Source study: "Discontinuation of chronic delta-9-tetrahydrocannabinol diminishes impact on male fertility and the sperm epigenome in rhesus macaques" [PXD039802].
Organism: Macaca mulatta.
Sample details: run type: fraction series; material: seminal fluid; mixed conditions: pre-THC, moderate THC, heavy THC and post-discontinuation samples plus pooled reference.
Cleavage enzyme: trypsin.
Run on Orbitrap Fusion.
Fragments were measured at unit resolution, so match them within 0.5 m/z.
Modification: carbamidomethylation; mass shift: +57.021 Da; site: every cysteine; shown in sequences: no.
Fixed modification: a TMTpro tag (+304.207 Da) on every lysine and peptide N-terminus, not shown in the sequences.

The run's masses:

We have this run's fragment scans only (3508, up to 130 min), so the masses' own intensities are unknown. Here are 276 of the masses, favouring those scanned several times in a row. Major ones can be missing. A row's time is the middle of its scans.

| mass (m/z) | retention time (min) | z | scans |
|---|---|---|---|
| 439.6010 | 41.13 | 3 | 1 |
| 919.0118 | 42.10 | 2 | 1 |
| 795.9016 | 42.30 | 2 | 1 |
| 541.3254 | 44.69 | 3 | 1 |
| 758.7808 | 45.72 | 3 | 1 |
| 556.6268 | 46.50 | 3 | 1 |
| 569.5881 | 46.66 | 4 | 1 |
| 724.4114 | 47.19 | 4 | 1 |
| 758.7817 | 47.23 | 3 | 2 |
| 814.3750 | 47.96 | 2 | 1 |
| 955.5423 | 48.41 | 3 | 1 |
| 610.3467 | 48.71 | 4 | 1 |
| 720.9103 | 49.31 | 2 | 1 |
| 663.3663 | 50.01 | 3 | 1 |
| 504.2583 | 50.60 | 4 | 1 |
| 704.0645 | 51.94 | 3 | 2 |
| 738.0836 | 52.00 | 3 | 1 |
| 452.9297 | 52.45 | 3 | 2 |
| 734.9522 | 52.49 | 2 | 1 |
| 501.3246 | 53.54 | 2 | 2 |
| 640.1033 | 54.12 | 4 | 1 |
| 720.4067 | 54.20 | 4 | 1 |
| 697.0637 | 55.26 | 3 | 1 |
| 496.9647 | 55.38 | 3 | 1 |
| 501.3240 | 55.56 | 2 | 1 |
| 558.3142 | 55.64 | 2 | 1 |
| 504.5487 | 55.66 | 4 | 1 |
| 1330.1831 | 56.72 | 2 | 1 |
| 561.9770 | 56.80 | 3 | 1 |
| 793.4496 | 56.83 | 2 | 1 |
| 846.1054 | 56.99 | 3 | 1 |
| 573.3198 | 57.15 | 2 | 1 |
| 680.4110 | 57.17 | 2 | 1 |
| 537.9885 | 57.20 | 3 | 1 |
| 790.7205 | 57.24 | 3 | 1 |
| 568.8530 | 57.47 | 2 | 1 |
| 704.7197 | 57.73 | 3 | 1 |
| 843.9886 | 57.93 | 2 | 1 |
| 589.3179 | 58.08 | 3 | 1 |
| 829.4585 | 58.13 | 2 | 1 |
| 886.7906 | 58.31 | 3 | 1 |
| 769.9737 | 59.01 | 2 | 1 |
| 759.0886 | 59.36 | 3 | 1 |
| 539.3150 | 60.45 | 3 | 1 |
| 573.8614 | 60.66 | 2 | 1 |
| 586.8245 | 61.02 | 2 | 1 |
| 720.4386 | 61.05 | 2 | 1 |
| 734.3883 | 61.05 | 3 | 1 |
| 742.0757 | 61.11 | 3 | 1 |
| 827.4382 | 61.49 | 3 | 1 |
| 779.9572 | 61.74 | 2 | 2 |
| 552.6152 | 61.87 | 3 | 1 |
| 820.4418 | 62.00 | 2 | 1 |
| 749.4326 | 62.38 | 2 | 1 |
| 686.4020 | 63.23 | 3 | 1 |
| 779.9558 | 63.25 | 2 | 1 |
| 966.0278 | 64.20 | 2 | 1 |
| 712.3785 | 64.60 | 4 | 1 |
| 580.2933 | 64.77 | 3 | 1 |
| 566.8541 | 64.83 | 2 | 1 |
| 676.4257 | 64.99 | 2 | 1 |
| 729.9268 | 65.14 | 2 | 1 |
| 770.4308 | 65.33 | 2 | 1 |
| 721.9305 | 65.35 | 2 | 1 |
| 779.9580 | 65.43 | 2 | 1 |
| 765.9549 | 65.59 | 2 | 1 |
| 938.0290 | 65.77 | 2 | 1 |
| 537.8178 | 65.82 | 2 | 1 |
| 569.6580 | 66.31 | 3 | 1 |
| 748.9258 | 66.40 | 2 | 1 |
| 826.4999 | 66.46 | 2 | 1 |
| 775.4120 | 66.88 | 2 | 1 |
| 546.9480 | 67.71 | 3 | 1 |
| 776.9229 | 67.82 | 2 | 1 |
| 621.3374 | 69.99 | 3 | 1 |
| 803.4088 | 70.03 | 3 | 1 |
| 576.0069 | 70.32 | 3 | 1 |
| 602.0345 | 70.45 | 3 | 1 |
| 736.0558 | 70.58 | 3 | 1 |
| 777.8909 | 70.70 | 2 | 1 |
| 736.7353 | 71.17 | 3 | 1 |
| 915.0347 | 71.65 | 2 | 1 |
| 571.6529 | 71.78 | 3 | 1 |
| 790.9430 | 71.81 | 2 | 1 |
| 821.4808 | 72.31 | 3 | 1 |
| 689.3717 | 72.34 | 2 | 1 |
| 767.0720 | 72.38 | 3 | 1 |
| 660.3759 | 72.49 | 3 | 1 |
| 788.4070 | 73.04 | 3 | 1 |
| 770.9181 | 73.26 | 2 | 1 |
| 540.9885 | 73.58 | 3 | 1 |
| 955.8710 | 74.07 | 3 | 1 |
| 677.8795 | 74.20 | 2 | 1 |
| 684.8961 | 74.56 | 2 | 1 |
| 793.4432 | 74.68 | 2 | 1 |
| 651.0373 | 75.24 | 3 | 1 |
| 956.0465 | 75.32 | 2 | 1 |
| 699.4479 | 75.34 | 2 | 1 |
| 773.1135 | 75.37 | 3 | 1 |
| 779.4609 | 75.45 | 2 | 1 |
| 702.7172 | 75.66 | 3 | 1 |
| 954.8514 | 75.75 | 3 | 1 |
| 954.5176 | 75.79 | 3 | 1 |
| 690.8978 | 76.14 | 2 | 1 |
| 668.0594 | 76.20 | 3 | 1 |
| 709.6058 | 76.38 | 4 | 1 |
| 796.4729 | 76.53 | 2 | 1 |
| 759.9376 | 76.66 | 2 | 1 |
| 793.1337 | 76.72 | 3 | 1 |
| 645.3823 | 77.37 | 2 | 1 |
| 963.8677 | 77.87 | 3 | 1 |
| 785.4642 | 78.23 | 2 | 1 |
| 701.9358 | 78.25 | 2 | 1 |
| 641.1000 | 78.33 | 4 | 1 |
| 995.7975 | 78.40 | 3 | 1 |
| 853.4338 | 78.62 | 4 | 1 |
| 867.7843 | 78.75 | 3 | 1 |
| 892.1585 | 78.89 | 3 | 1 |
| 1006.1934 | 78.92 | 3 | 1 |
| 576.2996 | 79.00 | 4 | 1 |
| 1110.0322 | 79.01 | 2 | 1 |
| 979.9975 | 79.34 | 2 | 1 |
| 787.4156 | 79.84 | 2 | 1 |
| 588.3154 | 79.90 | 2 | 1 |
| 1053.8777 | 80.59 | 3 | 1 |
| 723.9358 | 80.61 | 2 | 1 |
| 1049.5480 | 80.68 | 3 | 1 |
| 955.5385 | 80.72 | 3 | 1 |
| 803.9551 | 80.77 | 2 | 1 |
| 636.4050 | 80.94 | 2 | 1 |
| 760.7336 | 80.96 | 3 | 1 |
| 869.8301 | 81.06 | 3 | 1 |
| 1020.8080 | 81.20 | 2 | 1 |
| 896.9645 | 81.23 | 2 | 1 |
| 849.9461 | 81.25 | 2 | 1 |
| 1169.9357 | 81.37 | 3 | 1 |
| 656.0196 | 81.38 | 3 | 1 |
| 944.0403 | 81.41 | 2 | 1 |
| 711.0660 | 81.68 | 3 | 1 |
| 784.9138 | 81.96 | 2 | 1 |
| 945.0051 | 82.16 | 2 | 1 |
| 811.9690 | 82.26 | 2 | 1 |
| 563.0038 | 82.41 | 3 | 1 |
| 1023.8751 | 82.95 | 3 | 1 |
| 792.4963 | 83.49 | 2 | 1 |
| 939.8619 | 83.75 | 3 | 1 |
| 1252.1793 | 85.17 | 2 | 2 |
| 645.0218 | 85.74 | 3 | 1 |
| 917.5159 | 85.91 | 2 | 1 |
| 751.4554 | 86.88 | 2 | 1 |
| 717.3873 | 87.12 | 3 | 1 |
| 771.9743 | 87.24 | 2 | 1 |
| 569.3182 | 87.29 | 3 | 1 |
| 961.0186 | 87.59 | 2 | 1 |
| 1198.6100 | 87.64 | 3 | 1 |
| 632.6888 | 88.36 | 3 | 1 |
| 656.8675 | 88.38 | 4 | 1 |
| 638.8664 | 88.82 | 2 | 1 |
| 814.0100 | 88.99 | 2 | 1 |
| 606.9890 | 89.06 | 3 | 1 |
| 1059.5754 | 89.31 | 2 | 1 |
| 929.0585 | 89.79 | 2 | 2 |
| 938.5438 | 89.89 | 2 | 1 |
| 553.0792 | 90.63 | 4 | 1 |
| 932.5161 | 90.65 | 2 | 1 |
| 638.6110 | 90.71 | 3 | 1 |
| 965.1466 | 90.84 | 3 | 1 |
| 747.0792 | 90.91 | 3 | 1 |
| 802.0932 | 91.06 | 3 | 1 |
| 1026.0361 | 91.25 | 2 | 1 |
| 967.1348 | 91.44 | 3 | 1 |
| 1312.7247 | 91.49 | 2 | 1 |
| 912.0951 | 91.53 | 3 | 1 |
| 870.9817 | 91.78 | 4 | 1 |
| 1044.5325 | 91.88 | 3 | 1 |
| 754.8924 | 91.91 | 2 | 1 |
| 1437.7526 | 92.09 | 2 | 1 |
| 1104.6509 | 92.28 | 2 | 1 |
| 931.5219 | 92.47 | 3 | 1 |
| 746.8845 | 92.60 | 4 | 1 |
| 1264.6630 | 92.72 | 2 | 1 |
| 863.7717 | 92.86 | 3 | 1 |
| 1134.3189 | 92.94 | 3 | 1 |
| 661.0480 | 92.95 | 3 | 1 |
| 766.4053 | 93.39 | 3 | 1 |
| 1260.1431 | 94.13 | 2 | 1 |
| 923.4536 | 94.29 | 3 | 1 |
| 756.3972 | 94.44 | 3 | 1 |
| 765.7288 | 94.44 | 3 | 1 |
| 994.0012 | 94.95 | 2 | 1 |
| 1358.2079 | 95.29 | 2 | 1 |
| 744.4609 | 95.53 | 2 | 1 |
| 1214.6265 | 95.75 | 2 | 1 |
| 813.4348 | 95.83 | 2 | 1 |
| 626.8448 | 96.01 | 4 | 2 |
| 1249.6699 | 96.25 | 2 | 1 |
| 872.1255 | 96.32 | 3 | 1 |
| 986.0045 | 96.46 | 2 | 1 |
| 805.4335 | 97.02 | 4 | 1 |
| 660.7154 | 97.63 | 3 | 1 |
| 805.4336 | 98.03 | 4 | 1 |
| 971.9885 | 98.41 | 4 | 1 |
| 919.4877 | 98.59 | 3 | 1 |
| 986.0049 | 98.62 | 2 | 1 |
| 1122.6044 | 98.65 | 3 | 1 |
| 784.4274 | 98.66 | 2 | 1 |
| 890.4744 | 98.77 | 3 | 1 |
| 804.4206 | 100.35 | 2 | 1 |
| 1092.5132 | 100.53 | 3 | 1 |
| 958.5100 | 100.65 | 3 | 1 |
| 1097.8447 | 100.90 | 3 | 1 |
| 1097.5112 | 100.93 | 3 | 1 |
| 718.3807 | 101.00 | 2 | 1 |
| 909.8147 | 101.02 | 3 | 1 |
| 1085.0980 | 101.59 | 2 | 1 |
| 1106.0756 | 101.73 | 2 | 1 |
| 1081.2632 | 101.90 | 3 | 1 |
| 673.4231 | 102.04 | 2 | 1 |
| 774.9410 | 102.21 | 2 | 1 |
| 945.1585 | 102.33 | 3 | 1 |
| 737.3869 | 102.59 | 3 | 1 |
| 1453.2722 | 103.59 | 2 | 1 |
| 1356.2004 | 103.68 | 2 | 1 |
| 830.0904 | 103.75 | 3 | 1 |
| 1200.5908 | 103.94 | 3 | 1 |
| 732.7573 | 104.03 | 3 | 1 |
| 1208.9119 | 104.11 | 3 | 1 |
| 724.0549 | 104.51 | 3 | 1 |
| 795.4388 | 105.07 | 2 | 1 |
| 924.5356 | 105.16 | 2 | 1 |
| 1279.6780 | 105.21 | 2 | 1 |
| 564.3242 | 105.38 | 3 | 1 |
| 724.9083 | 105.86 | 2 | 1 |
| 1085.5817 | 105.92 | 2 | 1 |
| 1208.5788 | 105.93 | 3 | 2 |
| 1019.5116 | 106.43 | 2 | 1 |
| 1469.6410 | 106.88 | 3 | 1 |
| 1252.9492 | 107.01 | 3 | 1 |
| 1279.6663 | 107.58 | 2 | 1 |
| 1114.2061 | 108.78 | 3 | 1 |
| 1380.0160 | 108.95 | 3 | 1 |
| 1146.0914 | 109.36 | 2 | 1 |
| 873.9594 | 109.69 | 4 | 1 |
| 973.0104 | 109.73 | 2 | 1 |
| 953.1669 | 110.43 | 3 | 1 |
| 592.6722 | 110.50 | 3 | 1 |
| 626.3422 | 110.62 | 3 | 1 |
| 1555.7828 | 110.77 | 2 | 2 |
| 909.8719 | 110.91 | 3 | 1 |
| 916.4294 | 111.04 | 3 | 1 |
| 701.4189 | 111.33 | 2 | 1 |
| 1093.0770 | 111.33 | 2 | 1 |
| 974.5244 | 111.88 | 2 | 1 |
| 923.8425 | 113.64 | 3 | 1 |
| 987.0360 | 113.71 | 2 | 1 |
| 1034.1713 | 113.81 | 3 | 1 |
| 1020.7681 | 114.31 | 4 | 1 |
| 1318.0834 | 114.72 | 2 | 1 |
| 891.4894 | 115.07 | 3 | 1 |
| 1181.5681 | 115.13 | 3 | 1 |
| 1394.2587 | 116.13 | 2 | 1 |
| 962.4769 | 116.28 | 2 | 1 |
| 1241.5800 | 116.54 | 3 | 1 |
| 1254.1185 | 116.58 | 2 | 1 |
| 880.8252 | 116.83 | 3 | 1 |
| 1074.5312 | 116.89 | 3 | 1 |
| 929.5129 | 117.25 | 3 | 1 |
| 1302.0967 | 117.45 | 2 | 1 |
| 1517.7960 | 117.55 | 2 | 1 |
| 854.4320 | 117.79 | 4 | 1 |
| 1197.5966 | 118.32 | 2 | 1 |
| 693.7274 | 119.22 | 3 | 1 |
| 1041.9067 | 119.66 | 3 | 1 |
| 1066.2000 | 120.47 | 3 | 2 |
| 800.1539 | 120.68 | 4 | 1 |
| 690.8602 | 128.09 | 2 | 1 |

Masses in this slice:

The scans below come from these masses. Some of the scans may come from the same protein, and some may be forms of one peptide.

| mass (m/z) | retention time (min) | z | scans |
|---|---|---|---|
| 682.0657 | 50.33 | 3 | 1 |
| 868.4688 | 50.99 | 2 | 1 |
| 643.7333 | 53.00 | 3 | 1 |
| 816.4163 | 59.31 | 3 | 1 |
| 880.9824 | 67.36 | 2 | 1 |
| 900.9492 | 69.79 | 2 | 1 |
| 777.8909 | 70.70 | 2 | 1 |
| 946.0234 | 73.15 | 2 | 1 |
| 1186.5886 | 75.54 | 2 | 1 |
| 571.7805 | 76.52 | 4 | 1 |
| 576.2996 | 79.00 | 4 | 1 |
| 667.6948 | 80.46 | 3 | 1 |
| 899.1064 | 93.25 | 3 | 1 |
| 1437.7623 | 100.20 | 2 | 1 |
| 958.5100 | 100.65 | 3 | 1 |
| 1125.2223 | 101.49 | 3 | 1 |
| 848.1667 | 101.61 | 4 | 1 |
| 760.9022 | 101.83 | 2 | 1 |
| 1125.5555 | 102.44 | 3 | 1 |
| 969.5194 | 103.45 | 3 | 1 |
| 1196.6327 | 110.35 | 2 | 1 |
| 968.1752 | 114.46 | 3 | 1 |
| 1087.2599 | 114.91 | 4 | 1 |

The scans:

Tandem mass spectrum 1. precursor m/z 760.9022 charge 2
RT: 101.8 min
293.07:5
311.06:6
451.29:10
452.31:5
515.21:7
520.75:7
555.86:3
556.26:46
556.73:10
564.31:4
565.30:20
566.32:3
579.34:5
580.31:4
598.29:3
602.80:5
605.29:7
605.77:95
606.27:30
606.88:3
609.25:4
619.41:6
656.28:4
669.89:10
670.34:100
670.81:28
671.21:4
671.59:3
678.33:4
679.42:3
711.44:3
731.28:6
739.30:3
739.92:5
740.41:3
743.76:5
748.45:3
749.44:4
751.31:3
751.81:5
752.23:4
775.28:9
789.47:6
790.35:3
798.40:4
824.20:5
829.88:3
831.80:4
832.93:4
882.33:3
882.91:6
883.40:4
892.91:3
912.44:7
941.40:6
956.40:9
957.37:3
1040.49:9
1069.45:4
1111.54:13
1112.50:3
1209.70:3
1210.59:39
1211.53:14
Call: FLPSYQAVEY (confidence 0.99)
Protein: N(4)-(Beta-N-acetylglucosaminyl)-L-asparaginase (AGA, H9EXP4)
Peak labels: 293.07 y2-18, 311.06 y2, 565.30 b2, 566.32 b2 isotope, 609.25 y5, 731.28 b4-18, 749.44 b4, 751.81 prec-18^2+, 912.44 b5, 956.40 y8, 957.37 y8 isotope, 1040.49 b6, 1069.45 y9, 1111.54 b7, 1112.50 b7 isotope, 1210.59 b8, 1211.53 b8 isotope

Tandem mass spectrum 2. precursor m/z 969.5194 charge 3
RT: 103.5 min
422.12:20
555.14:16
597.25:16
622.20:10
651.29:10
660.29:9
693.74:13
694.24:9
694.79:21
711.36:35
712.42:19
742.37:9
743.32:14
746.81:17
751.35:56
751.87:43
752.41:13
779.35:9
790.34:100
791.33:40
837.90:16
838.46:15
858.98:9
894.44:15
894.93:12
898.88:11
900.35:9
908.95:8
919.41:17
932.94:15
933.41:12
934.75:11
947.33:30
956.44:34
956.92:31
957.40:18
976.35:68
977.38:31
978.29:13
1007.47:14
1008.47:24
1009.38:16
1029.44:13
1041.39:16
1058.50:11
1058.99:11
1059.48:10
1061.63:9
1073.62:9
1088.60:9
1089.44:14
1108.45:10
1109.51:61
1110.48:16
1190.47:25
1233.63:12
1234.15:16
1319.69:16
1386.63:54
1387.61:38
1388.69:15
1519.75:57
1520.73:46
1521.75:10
Call: DIVM[Oxidation]TQTPLSLPVTLGEPASISCR selected as M+1 (confidence 0.99)
Protein: a variant or close relative of Ig-like domain-containing protein (A0A5F8ABM3)
Peak labels: 422.12 y3, 622.20 y5, 693.74 y13^2+, 779.35 b4, 790.34 y7, 791.33 y7 isotope, 898.88 y17^2+, 908.95 b14^2+, 919.41 y8, 956.44 b15-18^2+, 976.35 y9, 977.38 y9 isotope, 1008.47 b6, 1009.38 b6 isotope, 1058.50 b17^2+, 1089.44 y10, 1109.51 b7, 1110.48 b7 isotope, 1190.47 y11, 1233.63 b21-18^2+, 1319.69 b9, 1386.63 y13, 1387.61 y13 isotope, 1519.75 b11, 1520.73 b11 isotope

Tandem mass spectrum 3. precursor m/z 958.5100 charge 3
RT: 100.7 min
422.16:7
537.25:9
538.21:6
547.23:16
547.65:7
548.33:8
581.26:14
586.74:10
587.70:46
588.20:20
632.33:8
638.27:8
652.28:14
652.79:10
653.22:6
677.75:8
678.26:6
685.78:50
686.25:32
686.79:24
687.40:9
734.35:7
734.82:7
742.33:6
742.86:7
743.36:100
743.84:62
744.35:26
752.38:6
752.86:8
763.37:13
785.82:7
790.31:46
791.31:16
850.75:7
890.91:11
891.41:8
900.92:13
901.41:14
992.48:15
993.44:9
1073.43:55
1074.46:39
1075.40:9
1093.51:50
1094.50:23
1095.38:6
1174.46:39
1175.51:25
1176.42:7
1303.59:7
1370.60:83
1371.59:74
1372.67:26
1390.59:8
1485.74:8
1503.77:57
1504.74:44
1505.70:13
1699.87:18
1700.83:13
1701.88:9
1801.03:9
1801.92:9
Call: DIVMTQTPLSLPVTPGEPASISCR (confidence 0.90)
Protein: Ig-like domain-containing protein (A0A5F8ABM3)
Peak labels: 422.16 y3, 537.25 y10^2+, 547.23 b7^2+, 587.70 y11^2+, 632.33 b3, 652.28 b9^2+, 685.78 y13^2+, 742.86 y14^2+, 752.38 b11^2+, 763.37 b4, 785.82 y15^2+, 790.31 y7, 791.31 y7 isotope, 850.75 b13^2+, 890.91 y17^2+, 900.92 b14^2+, 992.48 b6, 993.44 b6 isotope, 1073.43 y10, 1074.46 y10 isotope, 1093.51 b7, 1094.50 b7 isotope, 1174.46 y11, 1175.51 y11 isotope, 1303.59 b9, 1370.60 y13, 1371.59 y13 isotope, 1390.59 b10, 1485.74 b11-18, 1503.77 b11, 1504.74 b11 isotope, 1699.87 b13, 1700.83 b13 isotope, 1801.03 b14, 1801.92 b14 isotope

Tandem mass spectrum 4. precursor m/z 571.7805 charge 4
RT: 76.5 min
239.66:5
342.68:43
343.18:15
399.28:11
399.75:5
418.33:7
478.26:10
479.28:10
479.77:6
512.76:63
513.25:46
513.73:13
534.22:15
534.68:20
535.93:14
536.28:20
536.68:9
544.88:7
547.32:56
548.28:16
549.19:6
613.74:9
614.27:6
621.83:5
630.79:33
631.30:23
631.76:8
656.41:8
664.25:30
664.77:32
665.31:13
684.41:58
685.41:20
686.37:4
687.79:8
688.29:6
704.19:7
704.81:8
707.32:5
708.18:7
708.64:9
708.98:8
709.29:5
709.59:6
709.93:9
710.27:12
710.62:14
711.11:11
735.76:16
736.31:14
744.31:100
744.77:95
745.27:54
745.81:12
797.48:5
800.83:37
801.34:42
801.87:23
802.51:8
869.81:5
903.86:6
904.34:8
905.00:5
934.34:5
Call: IEHICTSDNWMDRFR (confidence 0.99)
Protein: Epididymal protein 3B (EDDM3B, F7G6N7)
Peak labels: 239.66 y3^2+, 399.28 b4^2+, 418.33 b1, 478.26 y3, 479.28 b5^2+, 512.76 y7^2+, 547.32 b2, 548.28 b2 isotope, 613.74 y9^2+, 621.83 b8-18^2+, 630.79 b8^2+, 656.41 a3, 664.77 y10^2+, 684.41 b3, 685.41 b3 isotope, 687.79 b9^2+, 707.32 y5-17, 744.31 y11^2+, 797.48 b4, 801.34 y12^2+, 904.34 b12^2+

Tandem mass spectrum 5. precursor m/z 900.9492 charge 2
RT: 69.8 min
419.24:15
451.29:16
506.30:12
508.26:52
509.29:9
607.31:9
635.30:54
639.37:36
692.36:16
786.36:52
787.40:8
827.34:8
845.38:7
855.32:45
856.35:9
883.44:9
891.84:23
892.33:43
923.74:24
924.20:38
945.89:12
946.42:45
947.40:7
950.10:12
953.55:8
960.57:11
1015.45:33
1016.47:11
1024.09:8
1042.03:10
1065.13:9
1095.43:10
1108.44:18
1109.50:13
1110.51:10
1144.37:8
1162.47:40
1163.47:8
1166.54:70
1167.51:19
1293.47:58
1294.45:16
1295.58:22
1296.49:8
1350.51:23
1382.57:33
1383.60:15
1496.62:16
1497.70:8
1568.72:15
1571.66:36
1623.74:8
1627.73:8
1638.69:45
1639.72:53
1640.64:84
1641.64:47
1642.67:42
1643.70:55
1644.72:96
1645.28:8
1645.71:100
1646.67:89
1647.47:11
Call: NSEGYCFMGK (confidence 0.99)
Protein: ADAM metallopeptidase domain 7 (ADAM7, A0A5K1VF20)
Peak labels: 419.24 b1, 451.29 y1, 506.30 b2, 508.26 y2, 509.29 y2 isotope, 607.31 a3, 635.30 b3, 639.37 y3, 692.36 b4, 786.36 y4, 787.40 y4 isotope, 827.34 a5, 855.32 b5, 856.35 b5 isotope, 892.33 prec-18^2+, 946.42 y5, 947.40 y5 isotope, 1015.45 b6, 1016.47 b6 isotope, 1109.50 y6, 1110.51 y6 isotope, 1144.37 b7-18, 1162.47 b7, 1163.47 b7 isotope, 1166.54 y7, 1167.51 y7 isotope, 1293.47 b8, 1294.45 b8 isotope, 1295.58 y8, 1296.49 y8 isotope, 1350.51 b9, 1382.57 y9, 1383.60 y9 isotope

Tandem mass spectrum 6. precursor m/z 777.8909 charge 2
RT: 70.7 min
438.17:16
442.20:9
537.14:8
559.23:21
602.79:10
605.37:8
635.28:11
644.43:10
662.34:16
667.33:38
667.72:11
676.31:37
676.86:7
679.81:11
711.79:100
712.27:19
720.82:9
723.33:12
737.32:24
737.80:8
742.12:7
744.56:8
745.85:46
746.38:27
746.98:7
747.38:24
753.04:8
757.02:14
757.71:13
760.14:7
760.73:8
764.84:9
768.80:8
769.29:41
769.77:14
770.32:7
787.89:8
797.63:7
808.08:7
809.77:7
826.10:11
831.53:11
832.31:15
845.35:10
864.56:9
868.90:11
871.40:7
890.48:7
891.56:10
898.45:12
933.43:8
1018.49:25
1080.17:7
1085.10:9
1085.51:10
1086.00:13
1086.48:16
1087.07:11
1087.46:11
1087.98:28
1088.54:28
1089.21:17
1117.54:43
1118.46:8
Call: HYGIGWVSM[Oxidation]AN (confidence 0.99)
Protein: Peptidyl-prolyl cis-trans isomerase (PPIC, F7BC33)
Peak labels: 438.17 y4, 442.20 b1, 537.14 y5, 605.37 b2, 662.34 b3, 676.31 b9^2+, 711.79 b10^2+, 723.33 y6, 832.31 b5, 933.43 y9-17, 1018.49 b6, 1117.54 b7, 1118.46 b7 isotope

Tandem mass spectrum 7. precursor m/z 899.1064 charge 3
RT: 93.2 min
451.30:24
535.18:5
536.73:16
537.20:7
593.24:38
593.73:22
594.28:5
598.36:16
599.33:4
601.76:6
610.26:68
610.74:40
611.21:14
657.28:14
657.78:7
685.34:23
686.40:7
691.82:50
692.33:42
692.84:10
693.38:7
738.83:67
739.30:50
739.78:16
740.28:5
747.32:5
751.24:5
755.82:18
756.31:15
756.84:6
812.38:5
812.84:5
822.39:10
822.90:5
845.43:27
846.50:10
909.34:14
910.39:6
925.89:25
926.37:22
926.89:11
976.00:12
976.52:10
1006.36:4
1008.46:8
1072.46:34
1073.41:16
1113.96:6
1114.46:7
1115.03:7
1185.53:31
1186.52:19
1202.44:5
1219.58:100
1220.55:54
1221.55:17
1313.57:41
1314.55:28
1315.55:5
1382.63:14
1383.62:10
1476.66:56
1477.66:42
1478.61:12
Call: ICDTDYIQYPNYCSFK (confidence 0.99)
Protein: Acrosin-binding protein (EGK_03281, A0A8J8Y1G7)
Peak labels: 451.30 y1, 536.73 b6^2+, 593.24 b7^2+, 598.36 y2, 599.33 y2 isotope, 610.26 y7^2+, 657.28 b8^2+, 685.34 y3, 686.40 y3 isotope, 691.82 y8^2+, 738.83 b9^2+, 755.82 y9^2+, 812.38 y10^2+, 845.43 y4, 846.50 y4 isotope, 909.34 b5, 910.39 b5 isotope, 925.89 b12^2+, 1008.46 y5, 1072.46 b6, 1073.41 b6 isotope, 1113.96 b15-18^2+, 1185.53 b7, 1186.52 b7 isotope, 1219.58 y7, 1220.55 y7 isotope, 1313.57 b8, 1314.55 b8 isotope, 1382.63 y8, 1383.62 y8 isotope, 1476.66 b9, 1477.66 b9 isotope

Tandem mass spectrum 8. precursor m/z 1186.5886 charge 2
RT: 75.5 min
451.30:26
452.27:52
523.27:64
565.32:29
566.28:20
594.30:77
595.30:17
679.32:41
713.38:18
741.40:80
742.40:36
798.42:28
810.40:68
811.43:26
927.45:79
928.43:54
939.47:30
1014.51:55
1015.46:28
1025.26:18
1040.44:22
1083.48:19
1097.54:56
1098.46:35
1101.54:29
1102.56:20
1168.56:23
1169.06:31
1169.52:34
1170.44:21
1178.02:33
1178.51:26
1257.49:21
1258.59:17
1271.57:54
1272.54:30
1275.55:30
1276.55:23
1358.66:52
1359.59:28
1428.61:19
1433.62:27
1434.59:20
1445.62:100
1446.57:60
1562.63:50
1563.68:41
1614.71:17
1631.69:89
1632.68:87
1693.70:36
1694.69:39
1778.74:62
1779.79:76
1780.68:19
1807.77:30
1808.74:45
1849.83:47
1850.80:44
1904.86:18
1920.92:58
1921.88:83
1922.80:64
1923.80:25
Call: FAAFGESSSSGTEMNNK (confidence 0.99)
Protein: Tubulin polymerization promoting protein family member 2 (TPPP2, F7GL65)
Peak labels: 451.30 y1, 452.27 b1, 523.27 b2, 565.32 y2, 594.30 b3, 595.30 b3 isotope, 679.32 y3, 713.38 a4, 741.40 b4, 742.40 b4 isotope, 798.42 b5, 810.40 y4, 811.43 y4 isotope, 927.45 b6, 928.43 b6 isotope, 939.47 y5, 1014.51 b7, 1015.46 b7 isotope, 1040.44 y6, 1083.48 b8-18, 1097.54 y7, 1098.46 y7 isotope, 1101.54 b8, 1102.56 b8 isotope, 1178.51 prec-17^2+, 1257.49 b10-18, 1258.59 b10-18 isotope, 1271.57 y9, 1272.54 y9 isotope, 1275.55 b10, 1276.55 b10 isotope, 1358.66 y10, 1359.59 y10 isotope, 1428.61 y11-17, 1433.62 b12, 1434.59 b12 isotope, 1445.62 y11, 1446.57 y11 isotope, 1562.63 b13, 1563.68 b13 isotope, 1614.71 y13-17, 1631.69 y13, 1632.68 y13 isotope, 1693.70 b14, 1694.69 b14 isotope, 1778.74 y14, 1807.77 b15, 1849.83 y15, 1850.80 y15 isotope, 1904.86 b16-17, 1920.92 y16, 1921.88 b16, 1922.80 b16 isotope

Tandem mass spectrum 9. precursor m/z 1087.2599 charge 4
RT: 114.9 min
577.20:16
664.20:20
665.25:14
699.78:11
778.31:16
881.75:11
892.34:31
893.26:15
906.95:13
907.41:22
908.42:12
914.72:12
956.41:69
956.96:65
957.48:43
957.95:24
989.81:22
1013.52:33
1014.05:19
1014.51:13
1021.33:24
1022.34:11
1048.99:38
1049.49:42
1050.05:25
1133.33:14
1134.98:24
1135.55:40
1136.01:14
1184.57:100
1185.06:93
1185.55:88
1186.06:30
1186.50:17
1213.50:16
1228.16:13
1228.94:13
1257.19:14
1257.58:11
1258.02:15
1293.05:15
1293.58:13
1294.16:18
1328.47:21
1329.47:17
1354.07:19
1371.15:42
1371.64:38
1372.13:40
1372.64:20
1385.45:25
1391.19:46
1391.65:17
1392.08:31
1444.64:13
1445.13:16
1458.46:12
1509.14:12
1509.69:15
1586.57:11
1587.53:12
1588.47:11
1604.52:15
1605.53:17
Call: LSLQNTAEIQHCLVNAGDVGCGVFECFENNSCEIR selected as M+1 (confidence 0.50); else LSLQNTAEIQHCLVNAGDVGCGVFECFEN[Deamidated]NSCEIR (confidence 0.20); else other (confidence 0.30)
Protein: Stanniocalcin-2 (STC2, F6WDI3), if the peptide is right
Peak labels (best match): 577.20 y4, 664.20 y5, 778.31 y6, 892.34 y7, 893.26 y7 isotope, 906.95 b13^2+, 956.41 b14^2+, 1013.52 b15^2+, 1021.33 y8, 1022.34 y8 isotope, 1049.49 b16^2+, 1135.55 b18^2+, 1184.57 b19^2+, 1213.50 b20^2+, 1257.58 b9-17, 1293.05 b21^2+, 1328.47 y10, 1329.47 y10 isotope, 1371.15 b23^2+, 1445.13 b24^2+, 1509.69 b25^2+, 1586.57 y12-18, 1587.53 y12-17, 1588.47 y12-17 isotope, 1604.52 y12, 1605.53 y12 isotope

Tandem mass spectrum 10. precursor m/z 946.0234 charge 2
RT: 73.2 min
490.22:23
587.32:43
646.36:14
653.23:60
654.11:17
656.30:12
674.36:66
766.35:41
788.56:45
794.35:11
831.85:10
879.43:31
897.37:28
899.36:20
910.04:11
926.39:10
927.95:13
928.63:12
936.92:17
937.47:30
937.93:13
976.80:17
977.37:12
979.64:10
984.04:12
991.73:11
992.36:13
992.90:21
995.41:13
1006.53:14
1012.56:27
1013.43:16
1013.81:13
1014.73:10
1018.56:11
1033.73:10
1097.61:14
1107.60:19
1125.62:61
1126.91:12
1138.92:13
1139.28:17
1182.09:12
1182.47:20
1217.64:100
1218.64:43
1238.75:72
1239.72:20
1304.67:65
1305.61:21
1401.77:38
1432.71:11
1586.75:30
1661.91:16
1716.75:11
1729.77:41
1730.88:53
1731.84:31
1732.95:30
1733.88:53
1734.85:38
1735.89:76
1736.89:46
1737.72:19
Call: PGQSPQLLIYGGSNR (confidence 0.99)
Protein: Ig-like domain-containing protein (A0A5F8ABM3)
Peak labels: 490.22 y5, 587.32 b3, 646.36 a4, 653.23 y6, 654.11 y6 isotope, 656.30 b4-18, 674.36 b4, 766.35 y7, 879.43 y8, 899.36 b6, 937.47 prec-18^2+, 1012.56 b7, 1013.43 b7 isotope, 1097.61 a8, 1107.60 b8-18, 1125.62 b8, 1217.64 y11, 1218.64 y11 isotope, 1238.75 b9, 1239.72 b9 isotope, 1304.67 y12, 1305.61 y12 isotope, 1401.77 b10, 1432.71 y13

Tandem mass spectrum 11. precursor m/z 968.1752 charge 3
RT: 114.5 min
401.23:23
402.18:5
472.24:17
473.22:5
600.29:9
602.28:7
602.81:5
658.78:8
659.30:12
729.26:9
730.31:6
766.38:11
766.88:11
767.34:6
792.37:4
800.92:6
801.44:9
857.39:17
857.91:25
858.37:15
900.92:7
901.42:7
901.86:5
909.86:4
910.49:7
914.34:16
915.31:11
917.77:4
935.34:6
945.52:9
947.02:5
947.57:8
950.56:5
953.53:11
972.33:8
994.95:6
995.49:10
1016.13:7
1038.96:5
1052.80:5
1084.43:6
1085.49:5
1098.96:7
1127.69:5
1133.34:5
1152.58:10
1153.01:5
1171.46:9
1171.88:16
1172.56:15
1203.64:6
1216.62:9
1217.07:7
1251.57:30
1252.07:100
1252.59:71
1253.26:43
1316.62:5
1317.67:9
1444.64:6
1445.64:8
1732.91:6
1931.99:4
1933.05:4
Call: LSNNVEELLQSSLSLGGQEQAPER (confidence 0.99)
Protein: Acrosin-binding protein (EGK_03281, A0A8J8Y1G7)
Peak labels: 401.23 y3, 402.18 y3 isotope, 472.24 y4, 473.22 y4 isotope, 600.29 y5, 658.78 b9^2+, 729.26 y6, 766.38 b11^2+, 800.92 b12-18^2+, 857.39 y7, 857.91 b13-18^2+ or b13-17^2+, 900.92 b14-18^2+, 914.34 y8, 915.31 y8 isotope, 953.53 y9-18, 995.49 b16^2+, 1084.43 y10, 1152.58 b19^2+, 1171.46 y11, 1203.64 b8, 1216.62 b20^2+, 1252.07 b21^2+, 1316.62 b9, 1444.64 b10, 1931.99 b15, 1933.05 b15 isotope

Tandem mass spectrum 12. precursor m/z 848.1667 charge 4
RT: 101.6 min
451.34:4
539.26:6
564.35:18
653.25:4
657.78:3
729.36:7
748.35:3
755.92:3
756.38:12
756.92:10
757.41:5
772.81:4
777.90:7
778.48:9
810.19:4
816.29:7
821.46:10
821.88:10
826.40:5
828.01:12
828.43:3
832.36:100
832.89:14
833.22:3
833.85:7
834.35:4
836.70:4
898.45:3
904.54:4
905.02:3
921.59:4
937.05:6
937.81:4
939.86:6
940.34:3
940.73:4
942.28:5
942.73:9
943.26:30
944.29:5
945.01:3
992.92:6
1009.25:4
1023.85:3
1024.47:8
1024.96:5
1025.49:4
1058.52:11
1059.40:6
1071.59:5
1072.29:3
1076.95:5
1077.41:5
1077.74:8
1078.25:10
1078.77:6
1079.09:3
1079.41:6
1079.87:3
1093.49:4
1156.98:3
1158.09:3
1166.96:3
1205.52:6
Call: SFNYIEFHCNM[Oxidation]DGYVDRIEDLK (confidence 0.99)
Protein: Epididymal protein 3B (EDDM3B, F7G6N7)
Peak labels: 451.34 y1, 539.26 b2, 564.35 y2, 653.25 b3, 756.38 y10^2+, 816.29 b4, 921.59 y5, 939.86 b12^2+, 942.73 b20^3+, 1024.47 y14^2+, 1058.52 b6, 1059.40 b6 isotope, 1077.74 y6, 1156.98 b16^2+, 1205.52 b7

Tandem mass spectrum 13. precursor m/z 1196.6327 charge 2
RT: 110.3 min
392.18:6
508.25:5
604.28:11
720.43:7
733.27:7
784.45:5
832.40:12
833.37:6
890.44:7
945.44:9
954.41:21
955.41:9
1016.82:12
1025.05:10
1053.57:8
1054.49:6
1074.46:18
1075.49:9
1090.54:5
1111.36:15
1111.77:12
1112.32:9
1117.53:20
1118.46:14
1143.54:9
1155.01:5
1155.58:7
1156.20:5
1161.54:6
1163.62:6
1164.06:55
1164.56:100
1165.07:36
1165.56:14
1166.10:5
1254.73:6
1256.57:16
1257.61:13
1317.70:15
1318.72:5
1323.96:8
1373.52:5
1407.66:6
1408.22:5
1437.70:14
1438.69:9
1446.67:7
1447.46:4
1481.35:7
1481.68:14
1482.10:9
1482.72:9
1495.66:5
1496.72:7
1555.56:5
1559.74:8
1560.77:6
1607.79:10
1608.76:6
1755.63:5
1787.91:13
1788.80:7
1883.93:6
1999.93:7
Call: SPDEVLESIYGLM[Oxidation]EGK selected as M+1 (confidence 0.99)
Protein: Tubulin polymerization promoting protein family member 2 (TPPP2, F7GL65)
Peak labels: 392.18 b1, 508.25 y2, 604.28 b3, 733.27 b4, 784.45 y4, 832.40 b5, 833.37 b5 isotope, 945.44 b6, 954.41 y6, 955.41 y6 isotope, 1074.46 b7, 1075.49 b7 isotope, 1117.53 y7, 1118.46 y7 isotope, 1143.54 b8-18, 1161.54 b8, 1256.57 b9-18, 1257.61 b9-18 isotope, 1317.70 y9, 1318.72 y9 isotope, 1437.70 b10, 1438.69 b10 isotope, 1446.67 y10, 1559.74 y11, 1560.77 y11 isotope, 1607.79 b12, 1608.76 b12 isotope, 1787.91 y13, 1788.80 y13 isotope, 1883.93 b14, 1999.93 y15

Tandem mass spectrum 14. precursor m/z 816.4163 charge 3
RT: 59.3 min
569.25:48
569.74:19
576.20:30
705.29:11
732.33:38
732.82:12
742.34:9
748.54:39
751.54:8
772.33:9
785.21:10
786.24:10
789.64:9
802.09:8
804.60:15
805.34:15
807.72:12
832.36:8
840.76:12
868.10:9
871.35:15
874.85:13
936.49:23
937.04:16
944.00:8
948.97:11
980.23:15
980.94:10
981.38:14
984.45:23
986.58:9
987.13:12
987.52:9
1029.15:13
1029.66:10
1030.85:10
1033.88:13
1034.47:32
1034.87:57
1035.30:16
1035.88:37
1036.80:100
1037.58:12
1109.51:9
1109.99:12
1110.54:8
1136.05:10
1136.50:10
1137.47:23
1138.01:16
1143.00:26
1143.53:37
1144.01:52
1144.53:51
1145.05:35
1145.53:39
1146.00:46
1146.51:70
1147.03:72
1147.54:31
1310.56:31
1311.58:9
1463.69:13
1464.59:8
Call: ATFCSLPNDKEGSCPR (confidence 0.90)
Protein: WAP four-disulfide core domain protein 2 (WFDC2, F7HII1)
Peak labels: 569.25 y7^2+, 576.20 y5, 705.29 y6, 732.33 y10^2+, 832.36 y12^2+, 871.35 b5, 936.49 b11^2+, 984.45 b6, 1036.80 y15^2+, 1137.47 y7 or b15^2+, 1310.56 b9, 1311.58 b9 isotope, 1463.69 y10, 1464.59 y10 isotope

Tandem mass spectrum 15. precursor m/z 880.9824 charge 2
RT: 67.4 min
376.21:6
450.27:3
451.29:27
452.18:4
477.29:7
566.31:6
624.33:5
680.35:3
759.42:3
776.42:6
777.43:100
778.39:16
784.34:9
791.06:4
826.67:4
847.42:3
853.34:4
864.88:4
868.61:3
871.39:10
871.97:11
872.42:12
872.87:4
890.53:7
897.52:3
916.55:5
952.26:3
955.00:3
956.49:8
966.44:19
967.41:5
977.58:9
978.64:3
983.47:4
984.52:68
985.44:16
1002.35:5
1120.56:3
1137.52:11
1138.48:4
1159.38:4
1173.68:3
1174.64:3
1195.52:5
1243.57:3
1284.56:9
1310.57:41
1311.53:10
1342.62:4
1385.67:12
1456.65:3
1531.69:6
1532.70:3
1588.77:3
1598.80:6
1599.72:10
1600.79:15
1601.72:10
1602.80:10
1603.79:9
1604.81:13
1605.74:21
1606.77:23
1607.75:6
Compared with scan 14, this peptide measures about 686.28 Da lighter. Recurring here: that scan's b5, b6 and b9. Shifted by that mass: scan 14's y10 to 777.43 (y4 here).
Call: ATFCSLPNDK (confidence 0.99)
Protein: WAP four-disulfide core domain protein 2 (WFDC2, F7HII1)
Peak labels: 376.21 b1, 451.29 y1, 452.18 y1 isotope, 477.29 b2, 566.31 y2, 624.33 b3, 680.35 y3, 759.42 y4-18, 777.43 y4, 778.39 y4 isotope, 784.34 b4, 853.34 b5-18, 871.39 b5, 871.97 prec-18^2+, 890.53 y5, 956.49 a6, 966.44 b6-18, 967.41 b6-18 isotope, 977.58 y6, 978.64 y6 isotope, 984.52 b6, 985.44 b6 isotope, 1120.56 y7-17, 1137.52 y7, 1138.48 y7 isotope, 1195.52 b8, 1284.56 y8, 1310.57 b9, 1311.53 b9 isotope, 1385.67 y9

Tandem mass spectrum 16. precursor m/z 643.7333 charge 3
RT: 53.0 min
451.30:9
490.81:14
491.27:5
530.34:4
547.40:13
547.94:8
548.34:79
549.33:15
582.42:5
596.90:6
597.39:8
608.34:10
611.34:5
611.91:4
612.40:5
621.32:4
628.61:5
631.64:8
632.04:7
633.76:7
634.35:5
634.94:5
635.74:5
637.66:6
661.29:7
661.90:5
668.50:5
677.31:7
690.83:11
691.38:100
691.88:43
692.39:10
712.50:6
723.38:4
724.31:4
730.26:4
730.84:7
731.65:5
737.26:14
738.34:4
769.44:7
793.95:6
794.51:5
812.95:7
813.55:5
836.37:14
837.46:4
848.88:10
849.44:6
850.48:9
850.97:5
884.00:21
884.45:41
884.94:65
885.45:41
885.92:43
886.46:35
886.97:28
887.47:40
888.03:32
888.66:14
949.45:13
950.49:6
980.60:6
Call: SSEEVIKPK (confidence 0.99)
Protein: Thioredoxin domain-containing protein 2 (TXNDC2, A0A5F8A4P9)
Peak labels: 451.30 y1, 490.81 y3^2+, 530.34 y2-18, 547.40 y4^2+, 548.34 y2, 549.33 y2 isotope, 597.39 y5^2+, 608.34 b3, 691.38 b7^2+, 737.26 b4, 738.34 b4 isotope, 769.44 y8^2+, 836.37 b5, 837.46 b5 isotope, 949.45 b6, 950.49 b6 isotope, 980.60 y3

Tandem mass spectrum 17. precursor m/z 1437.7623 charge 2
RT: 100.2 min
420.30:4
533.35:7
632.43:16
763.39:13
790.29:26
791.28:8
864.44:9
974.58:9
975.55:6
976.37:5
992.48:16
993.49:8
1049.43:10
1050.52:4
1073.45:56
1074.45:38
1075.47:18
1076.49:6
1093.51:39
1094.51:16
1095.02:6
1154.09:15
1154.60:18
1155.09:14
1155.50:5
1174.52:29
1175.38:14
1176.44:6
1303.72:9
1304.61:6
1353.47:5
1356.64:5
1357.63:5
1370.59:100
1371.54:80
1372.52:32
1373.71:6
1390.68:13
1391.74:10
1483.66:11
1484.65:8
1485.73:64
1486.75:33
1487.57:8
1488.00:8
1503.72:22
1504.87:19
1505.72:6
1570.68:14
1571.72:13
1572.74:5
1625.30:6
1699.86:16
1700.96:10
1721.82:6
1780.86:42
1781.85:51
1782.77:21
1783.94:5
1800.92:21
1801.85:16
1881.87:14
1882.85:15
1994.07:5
Call: DIVMTQTPLSLPVTPGEPASISCR selected as M+1 (confidence 0.99)
Protein: Ig-like domain-containing protein (A0A5F8ABM3)
Peak labels: 420.30 b1, 533.35 b2, 632.43 b3, 763.39 b4, 790.29 y7, 791.28 y7 isotope, 864.44 b5, 974.58 b6-18, 976.37 y9, 992.48 b6, 993.49 b6 isotope, 1073.45 y10, 1074.45 y10 isotope, 1093.51 b7, 1094.51 b7 isotope, 1174.52 y11, 1175.38 y11 isotope, 1303.72 b9, 1304.61 b9 isotope, 1353.47 y13-17, 1370.59 y13, 1371.54 y13 isotope, 1390.68 b10, 1391.74 b10 isotope, 1483.66 y14, 1484.65 y14 isotope, 1485.73 b11-18, 1486.75 b11-18 isotope, 1503.72 b11, 1504.87 b11 isotope, 1570.68 y15, 1571.72 y15 isotope, 1699.86 b13, 1700.96 b13 isotope, 1780.86 y17, 1781.85 y17 isotope, 1800.92 b14, 1801.85 b14 isotope, 1881.87 y18, 1882.85 y18 isotope

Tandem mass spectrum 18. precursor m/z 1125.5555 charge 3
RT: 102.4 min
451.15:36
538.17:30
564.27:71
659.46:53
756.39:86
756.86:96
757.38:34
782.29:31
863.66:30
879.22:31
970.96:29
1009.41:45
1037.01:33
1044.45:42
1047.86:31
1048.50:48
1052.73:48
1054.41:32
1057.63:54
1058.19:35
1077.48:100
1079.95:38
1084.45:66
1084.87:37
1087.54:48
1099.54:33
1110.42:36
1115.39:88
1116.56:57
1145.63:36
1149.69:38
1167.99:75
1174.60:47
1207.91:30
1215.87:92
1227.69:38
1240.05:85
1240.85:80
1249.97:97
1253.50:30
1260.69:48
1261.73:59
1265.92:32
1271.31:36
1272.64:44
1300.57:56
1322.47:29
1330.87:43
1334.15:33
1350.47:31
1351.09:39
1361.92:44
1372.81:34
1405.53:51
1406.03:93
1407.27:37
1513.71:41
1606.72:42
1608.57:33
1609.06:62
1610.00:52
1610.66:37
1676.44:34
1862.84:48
Call: SFNYIEFHCNMDGYVDRIEDLK selected as M+1 (confidence 0.35); else other (confidence 0.65)
Protein: Epididymal protein 3B (EDDM3B, F7G6N7), if the peptide is right
Peak labels: 451.15 y1, 564.27 y2, 879.22 y12^2+, 1077.48 y6, 1084.87 y15^2+, 1406.03 b20^2+, 1862.84 b12

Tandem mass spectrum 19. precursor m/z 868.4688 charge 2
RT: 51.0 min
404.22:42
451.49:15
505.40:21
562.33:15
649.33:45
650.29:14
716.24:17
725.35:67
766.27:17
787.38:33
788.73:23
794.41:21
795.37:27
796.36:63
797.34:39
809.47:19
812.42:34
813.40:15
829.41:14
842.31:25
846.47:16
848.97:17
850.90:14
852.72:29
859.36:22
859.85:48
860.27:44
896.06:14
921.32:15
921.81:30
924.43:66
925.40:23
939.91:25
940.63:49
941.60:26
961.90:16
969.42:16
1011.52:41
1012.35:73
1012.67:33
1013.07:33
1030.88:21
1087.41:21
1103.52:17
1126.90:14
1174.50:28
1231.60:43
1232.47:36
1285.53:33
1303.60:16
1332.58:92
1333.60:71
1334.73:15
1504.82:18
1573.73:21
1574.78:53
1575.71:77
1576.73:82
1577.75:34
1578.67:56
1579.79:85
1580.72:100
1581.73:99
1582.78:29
Call: VTGSYGAACNK (confidence 0.99)
Protein: N(4)-(Beta-N-acetylglucosaminyl)-L-asparaginase (AGA, H9EXP4)
Peak labels: 404.22 b1, 505.40 b2, 562.33 b3, 649.33 b4, 650.29 b4 isotope, 725.35 y3, 794.41 b5-18, 796.36 y4, 797.34 y4 isotope, 812.42 b5, 813.40 b5 isotope, 859.36 prec-18^2+, 924.43 y6, 925.40 y6 isotope, 1011.52 b8, 1087.41 y7, 1174.50 y8, 1231.60 y9, 1232.47 y9 isotope, 1285.53 b10, 1332.58 y10, 1333.60 y10 isotope

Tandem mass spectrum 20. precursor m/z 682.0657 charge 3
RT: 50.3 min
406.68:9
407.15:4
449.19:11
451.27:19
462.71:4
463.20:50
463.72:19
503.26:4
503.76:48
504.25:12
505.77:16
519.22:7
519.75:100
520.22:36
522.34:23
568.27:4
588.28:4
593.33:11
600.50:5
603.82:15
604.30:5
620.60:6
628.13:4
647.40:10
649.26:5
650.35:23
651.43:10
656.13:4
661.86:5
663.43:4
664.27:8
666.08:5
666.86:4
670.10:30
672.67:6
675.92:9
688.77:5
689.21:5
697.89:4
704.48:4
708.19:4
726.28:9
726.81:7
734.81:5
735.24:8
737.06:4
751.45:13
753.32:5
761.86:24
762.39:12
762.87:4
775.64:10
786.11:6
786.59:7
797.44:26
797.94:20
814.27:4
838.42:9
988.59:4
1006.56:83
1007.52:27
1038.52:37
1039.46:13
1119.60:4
Call: GAHQNIIPASTGAAK (confidence 0.99)
Protein: Glyceraldehyde-3-phosphate dehydrogenase (GAPDHS, F6Q1J4)
Peak labels: 406.68 b5^2+, 451.27 y1, 463.20 b6^2+, 503.76 y8^2+, 519.75 b7^2+, 522.34 y2, 568.27 b8^2+, 593.33 y3, 603.82 b9^2+, 647.40 b10^2+, 650.35 y4, 651.43 y4 isotope, 697.89 b11^2+, 726.28 b12^2+, 751.45 y5, 761.86 b13^2+, 797.44 b14^2+ or y13-18^2+, 838.42 y6, 1006.56 y8, 1007.52 y8 isotope, 1038.52 b7, 1039.46 b7 isotope, 1119.60 y9

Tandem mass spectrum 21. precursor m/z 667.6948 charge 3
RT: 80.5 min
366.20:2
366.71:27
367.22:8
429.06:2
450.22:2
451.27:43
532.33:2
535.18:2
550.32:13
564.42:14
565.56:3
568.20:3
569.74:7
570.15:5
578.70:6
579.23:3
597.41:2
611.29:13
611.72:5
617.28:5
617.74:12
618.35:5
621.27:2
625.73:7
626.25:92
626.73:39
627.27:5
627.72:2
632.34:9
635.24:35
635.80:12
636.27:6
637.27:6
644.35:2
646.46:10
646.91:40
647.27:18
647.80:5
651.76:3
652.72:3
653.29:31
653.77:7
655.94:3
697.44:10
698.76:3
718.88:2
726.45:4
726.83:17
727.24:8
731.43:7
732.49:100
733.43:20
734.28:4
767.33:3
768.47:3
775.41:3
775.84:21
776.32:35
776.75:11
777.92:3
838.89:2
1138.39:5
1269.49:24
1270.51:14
Call: CVMDSDGSIPALK (confidence 0.99)
Protein: ADAM metallopeptidase domain 7 (ADAM7, A0A5K1VF20)
Peak labels: 366.71 y4^2+, 451.27 y1, 535.18 b7^2+, 564.42 y2, 565.56 y2 isotope, 578.70 b8^2+, 626.25 b9-18^2+, 635.24 y3 or b9^2+, 653.77 y10^2+, 732.49 y4, 733.43 y4 isotope, 776.32 b12^2+, 1269.49 b9, 1270.51 b9 isotope

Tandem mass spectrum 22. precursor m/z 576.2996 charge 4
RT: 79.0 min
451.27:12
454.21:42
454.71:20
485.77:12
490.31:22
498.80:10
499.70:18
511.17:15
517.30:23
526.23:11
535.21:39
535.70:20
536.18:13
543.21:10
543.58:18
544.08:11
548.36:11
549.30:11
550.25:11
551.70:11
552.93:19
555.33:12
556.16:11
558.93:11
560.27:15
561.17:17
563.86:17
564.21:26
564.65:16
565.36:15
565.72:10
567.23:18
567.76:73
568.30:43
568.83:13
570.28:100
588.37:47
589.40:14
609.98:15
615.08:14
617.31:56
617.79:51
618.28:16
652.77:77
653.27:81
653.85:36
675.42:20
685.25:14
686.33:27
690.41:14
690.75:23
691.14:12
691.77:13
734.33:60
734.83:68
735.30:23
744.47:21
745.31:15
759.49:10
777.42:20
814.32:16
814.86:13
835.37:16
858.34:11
Call: VLASCYAVIEEHGWAHR (confidence 0.99)
Protein: Hedgehog protein (SHH, A0A5F7ZJT0)
Peak labels: 511.17 y8^2+, 517.30 b2, 567.76 y9^2+, 588.37 b3, 589.40 b3 isotope, 617.31 y10^2+, 653.27 y11^2+, 675.42 b4, 734.83 y12^2+, 814.32 y13^2+, 835.37 b5

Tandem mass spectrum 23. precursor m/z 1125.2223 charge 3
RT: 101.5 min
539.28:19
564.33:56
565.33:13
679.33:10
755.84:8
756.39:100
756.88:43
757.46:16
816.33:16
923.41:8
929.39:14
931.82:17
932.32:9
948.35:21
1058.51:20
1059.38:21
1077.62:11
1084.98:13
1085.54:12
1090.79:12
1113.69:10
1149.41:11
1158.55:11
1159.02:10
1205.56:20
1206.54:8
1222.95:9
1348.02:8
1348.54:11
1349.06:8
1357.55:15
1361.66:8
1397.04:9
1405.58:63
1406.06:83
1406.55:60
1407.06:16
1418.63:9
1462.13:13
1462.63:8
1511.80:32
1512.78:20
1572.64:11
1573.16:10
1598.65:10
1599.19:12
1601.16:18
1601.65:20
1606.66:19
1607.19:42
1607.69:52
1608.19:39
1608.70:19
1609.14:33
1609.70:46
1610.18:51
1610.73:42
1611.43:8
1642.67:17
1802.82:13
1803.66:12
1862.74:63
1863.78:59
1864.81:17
Relative to scan 12, the neutral mass is about 15.99 Da lighter. Recurring here: scan 12's b2, b4, b6, b7, y2, y6 and y10^2+. Shifted by that mass, divided by the ion's charge: scan 12's b12^2+ to 931.82.
Call: SFNYIEFHCNMDGYVDRIEDLK (confidence 0.90)
Protein: Epididymal protein 3B (EDDM3B, F7G6N7)
Peak labels: 539.28 b2, 564.33 y2, 565.33 y2 isotope, 679.33 y3, 756.39 y10^2+, 816.33 b4, 923.41 b12-17^2+ or b12-18^2+, 929.39 b5, 931.82 b12^2+, 1058.51 b6, 1077.62 y6, 1084.98 y15^2+, 1149.41 b16^2+ or y16-18^2+, 1158.55 y16^2+, 1205.56 b7, 1206.54 b7 isotope, 1222.95 y17^2+, 1348.54 b19^2+, 1397.04 b20-17^2+ or b20-18^2+, 1406.06 b20^2+, 1418.63 y20^2+, 1462.13 b21^2+, 1511.80 y10, 1512.78 y10 isotope, 1598.65 b10-18, 1862.74 b12, 1863.78 b12 isotope

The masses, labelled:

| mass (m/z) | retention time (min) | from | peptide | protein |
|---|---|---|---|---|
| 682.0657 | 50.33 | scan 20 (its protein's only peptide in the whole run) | GAHQNIIPASTGAAK | GAPDHS (rests on one peptide) |
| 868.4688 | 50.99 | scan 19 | VTGSYGAACNK | AGA |
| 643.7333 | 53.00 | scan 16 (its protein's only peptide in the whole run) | SSEEVIKPK | TXNDC2 (rests on one peptide) |
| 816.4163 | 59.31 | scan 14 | ATFCSLPNDKEGSCPR | WFDC2 |
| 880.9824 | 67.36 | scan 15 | ATFCSLPNDK | WFDC2 |
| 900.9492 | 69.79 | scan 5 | NSEGYCFMGK | ADAM7 |
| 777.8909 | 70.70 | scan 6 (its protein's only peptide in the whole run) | HYGIGWVSM[Oxidation]AN | PPIC (rests on one peptide) |
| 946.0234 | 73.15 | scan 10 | PGQSPQLLIYGGSNR | Ig-like domain-containing protein (A0A5F8ABM3) |
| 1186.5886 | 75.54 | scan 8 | FAAFGESSSSGTEMNNK | TPPP2 |
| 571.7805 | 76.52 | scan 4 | IEHICTSDNWMDRFR | EDDM3B |
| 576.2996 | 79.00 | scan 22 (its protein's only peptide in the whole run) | VLASCYAVIEEHGWAHR | SHH (rests on one peptide) |
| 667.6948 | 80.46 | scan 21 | CVMDSDGSIPALK | ADAM7 |
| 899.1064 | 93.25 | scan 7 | ICDTDYIQYPNYCSFK | Acrosin-binding protein (A0A8J8Y1G7) |
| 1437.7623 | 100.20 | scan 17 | DIVMTQTPLSLPVTPGEPASISCR selected as M+1 | Ig-like domain-containing protein (A0A5F8ABM3) |
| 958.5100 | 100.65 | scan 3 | DIVMTQTPLSLPVTPGEPASISCR | Ig-like domain-containing protein (A0A5F8ABM3) |
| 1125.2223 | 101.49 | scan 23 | SFNYIEFHCNMDGYVDRIEDLK | EDDM3B |
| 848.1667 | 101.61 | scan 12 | SFNYIEFHCNM[Oxidation]DGYVDRIEDLK | EDDM3B |
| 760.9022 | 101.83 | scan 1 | FLPSYQAVEY | AGA |
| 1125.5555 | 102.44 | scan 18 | SFNYIEFHCNMDGYVDRIEDLK selected as M+1 (only a guess) | EDDM3B, if the peptide is right |
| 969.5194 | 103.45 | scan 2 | DIVM[Oxidation]TQTPLSLPVTLGEPASISCR selected as M+1 | a variant or close relative of Ig-like domain-containing protein (A0A5F8ABM3) |
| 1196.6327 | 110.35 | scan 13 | SPDEVLESIYGLM[Oxidation]EGK selected as M+1 | TPPP2 |
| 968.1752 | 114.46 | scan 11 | LSNNVEELLQSSLSLGGQEQAPER | Acrosin-binding protein (A0A8J8Y1G7) |
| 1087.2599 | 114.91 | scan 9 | LSLQNTAEIQHCLVNAGDVGCGVFECFENNSCEIR selected as M+1 (uncertain) | STC2, if the peptide is right |

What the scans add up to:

- Scans 1 and 19: 2 peptides of N(4)-(Beta-N-acetylglucosaminyl)-L-asparaginase (AGA, H9EXP4). These scans cover residues 266-275 and 309-319 of its 346 residues.
- Scans 2, 3, 10 and 17: 3 peptides of Ig-like domain-containing protein (A0A5F8ABM3) or of its close relatives.
- Scans 4, 12 and 23: 2 peptides of Epididymal protein 3B (EDDM3B, F7G6N7). These scans cover residues 76-90 and 119-140 of its 147 residues. Scan 18 may belong here too.
- Scans 5 and 21: 2 peptides of ADAM metallopeptidase domain 7 (ADAM7, A0A5K1VF20). These scans cover residues 357-369 and 494-503 of its 776 residues.
- Scans 7 and 11: 2 peptides of Acrosin-binding protein (EGK_03281, A0A8J8Y1G7). These scans cover residues 172-195 and 476-491 of its 543 residues.
- Scans 8 and 13: 2 peptides of Tubulin polymerization promoting protein family member 2 (TPPP2, F7GL65). These scans cover residues 12-28 and 86-101 of its 170 residues.
- Scans 14 and 15: 2 peptides of WAP four-disulfide core domain protein 2 (WFDC2, F7HII1). These scans cover residues 66-81 of its 123 residues.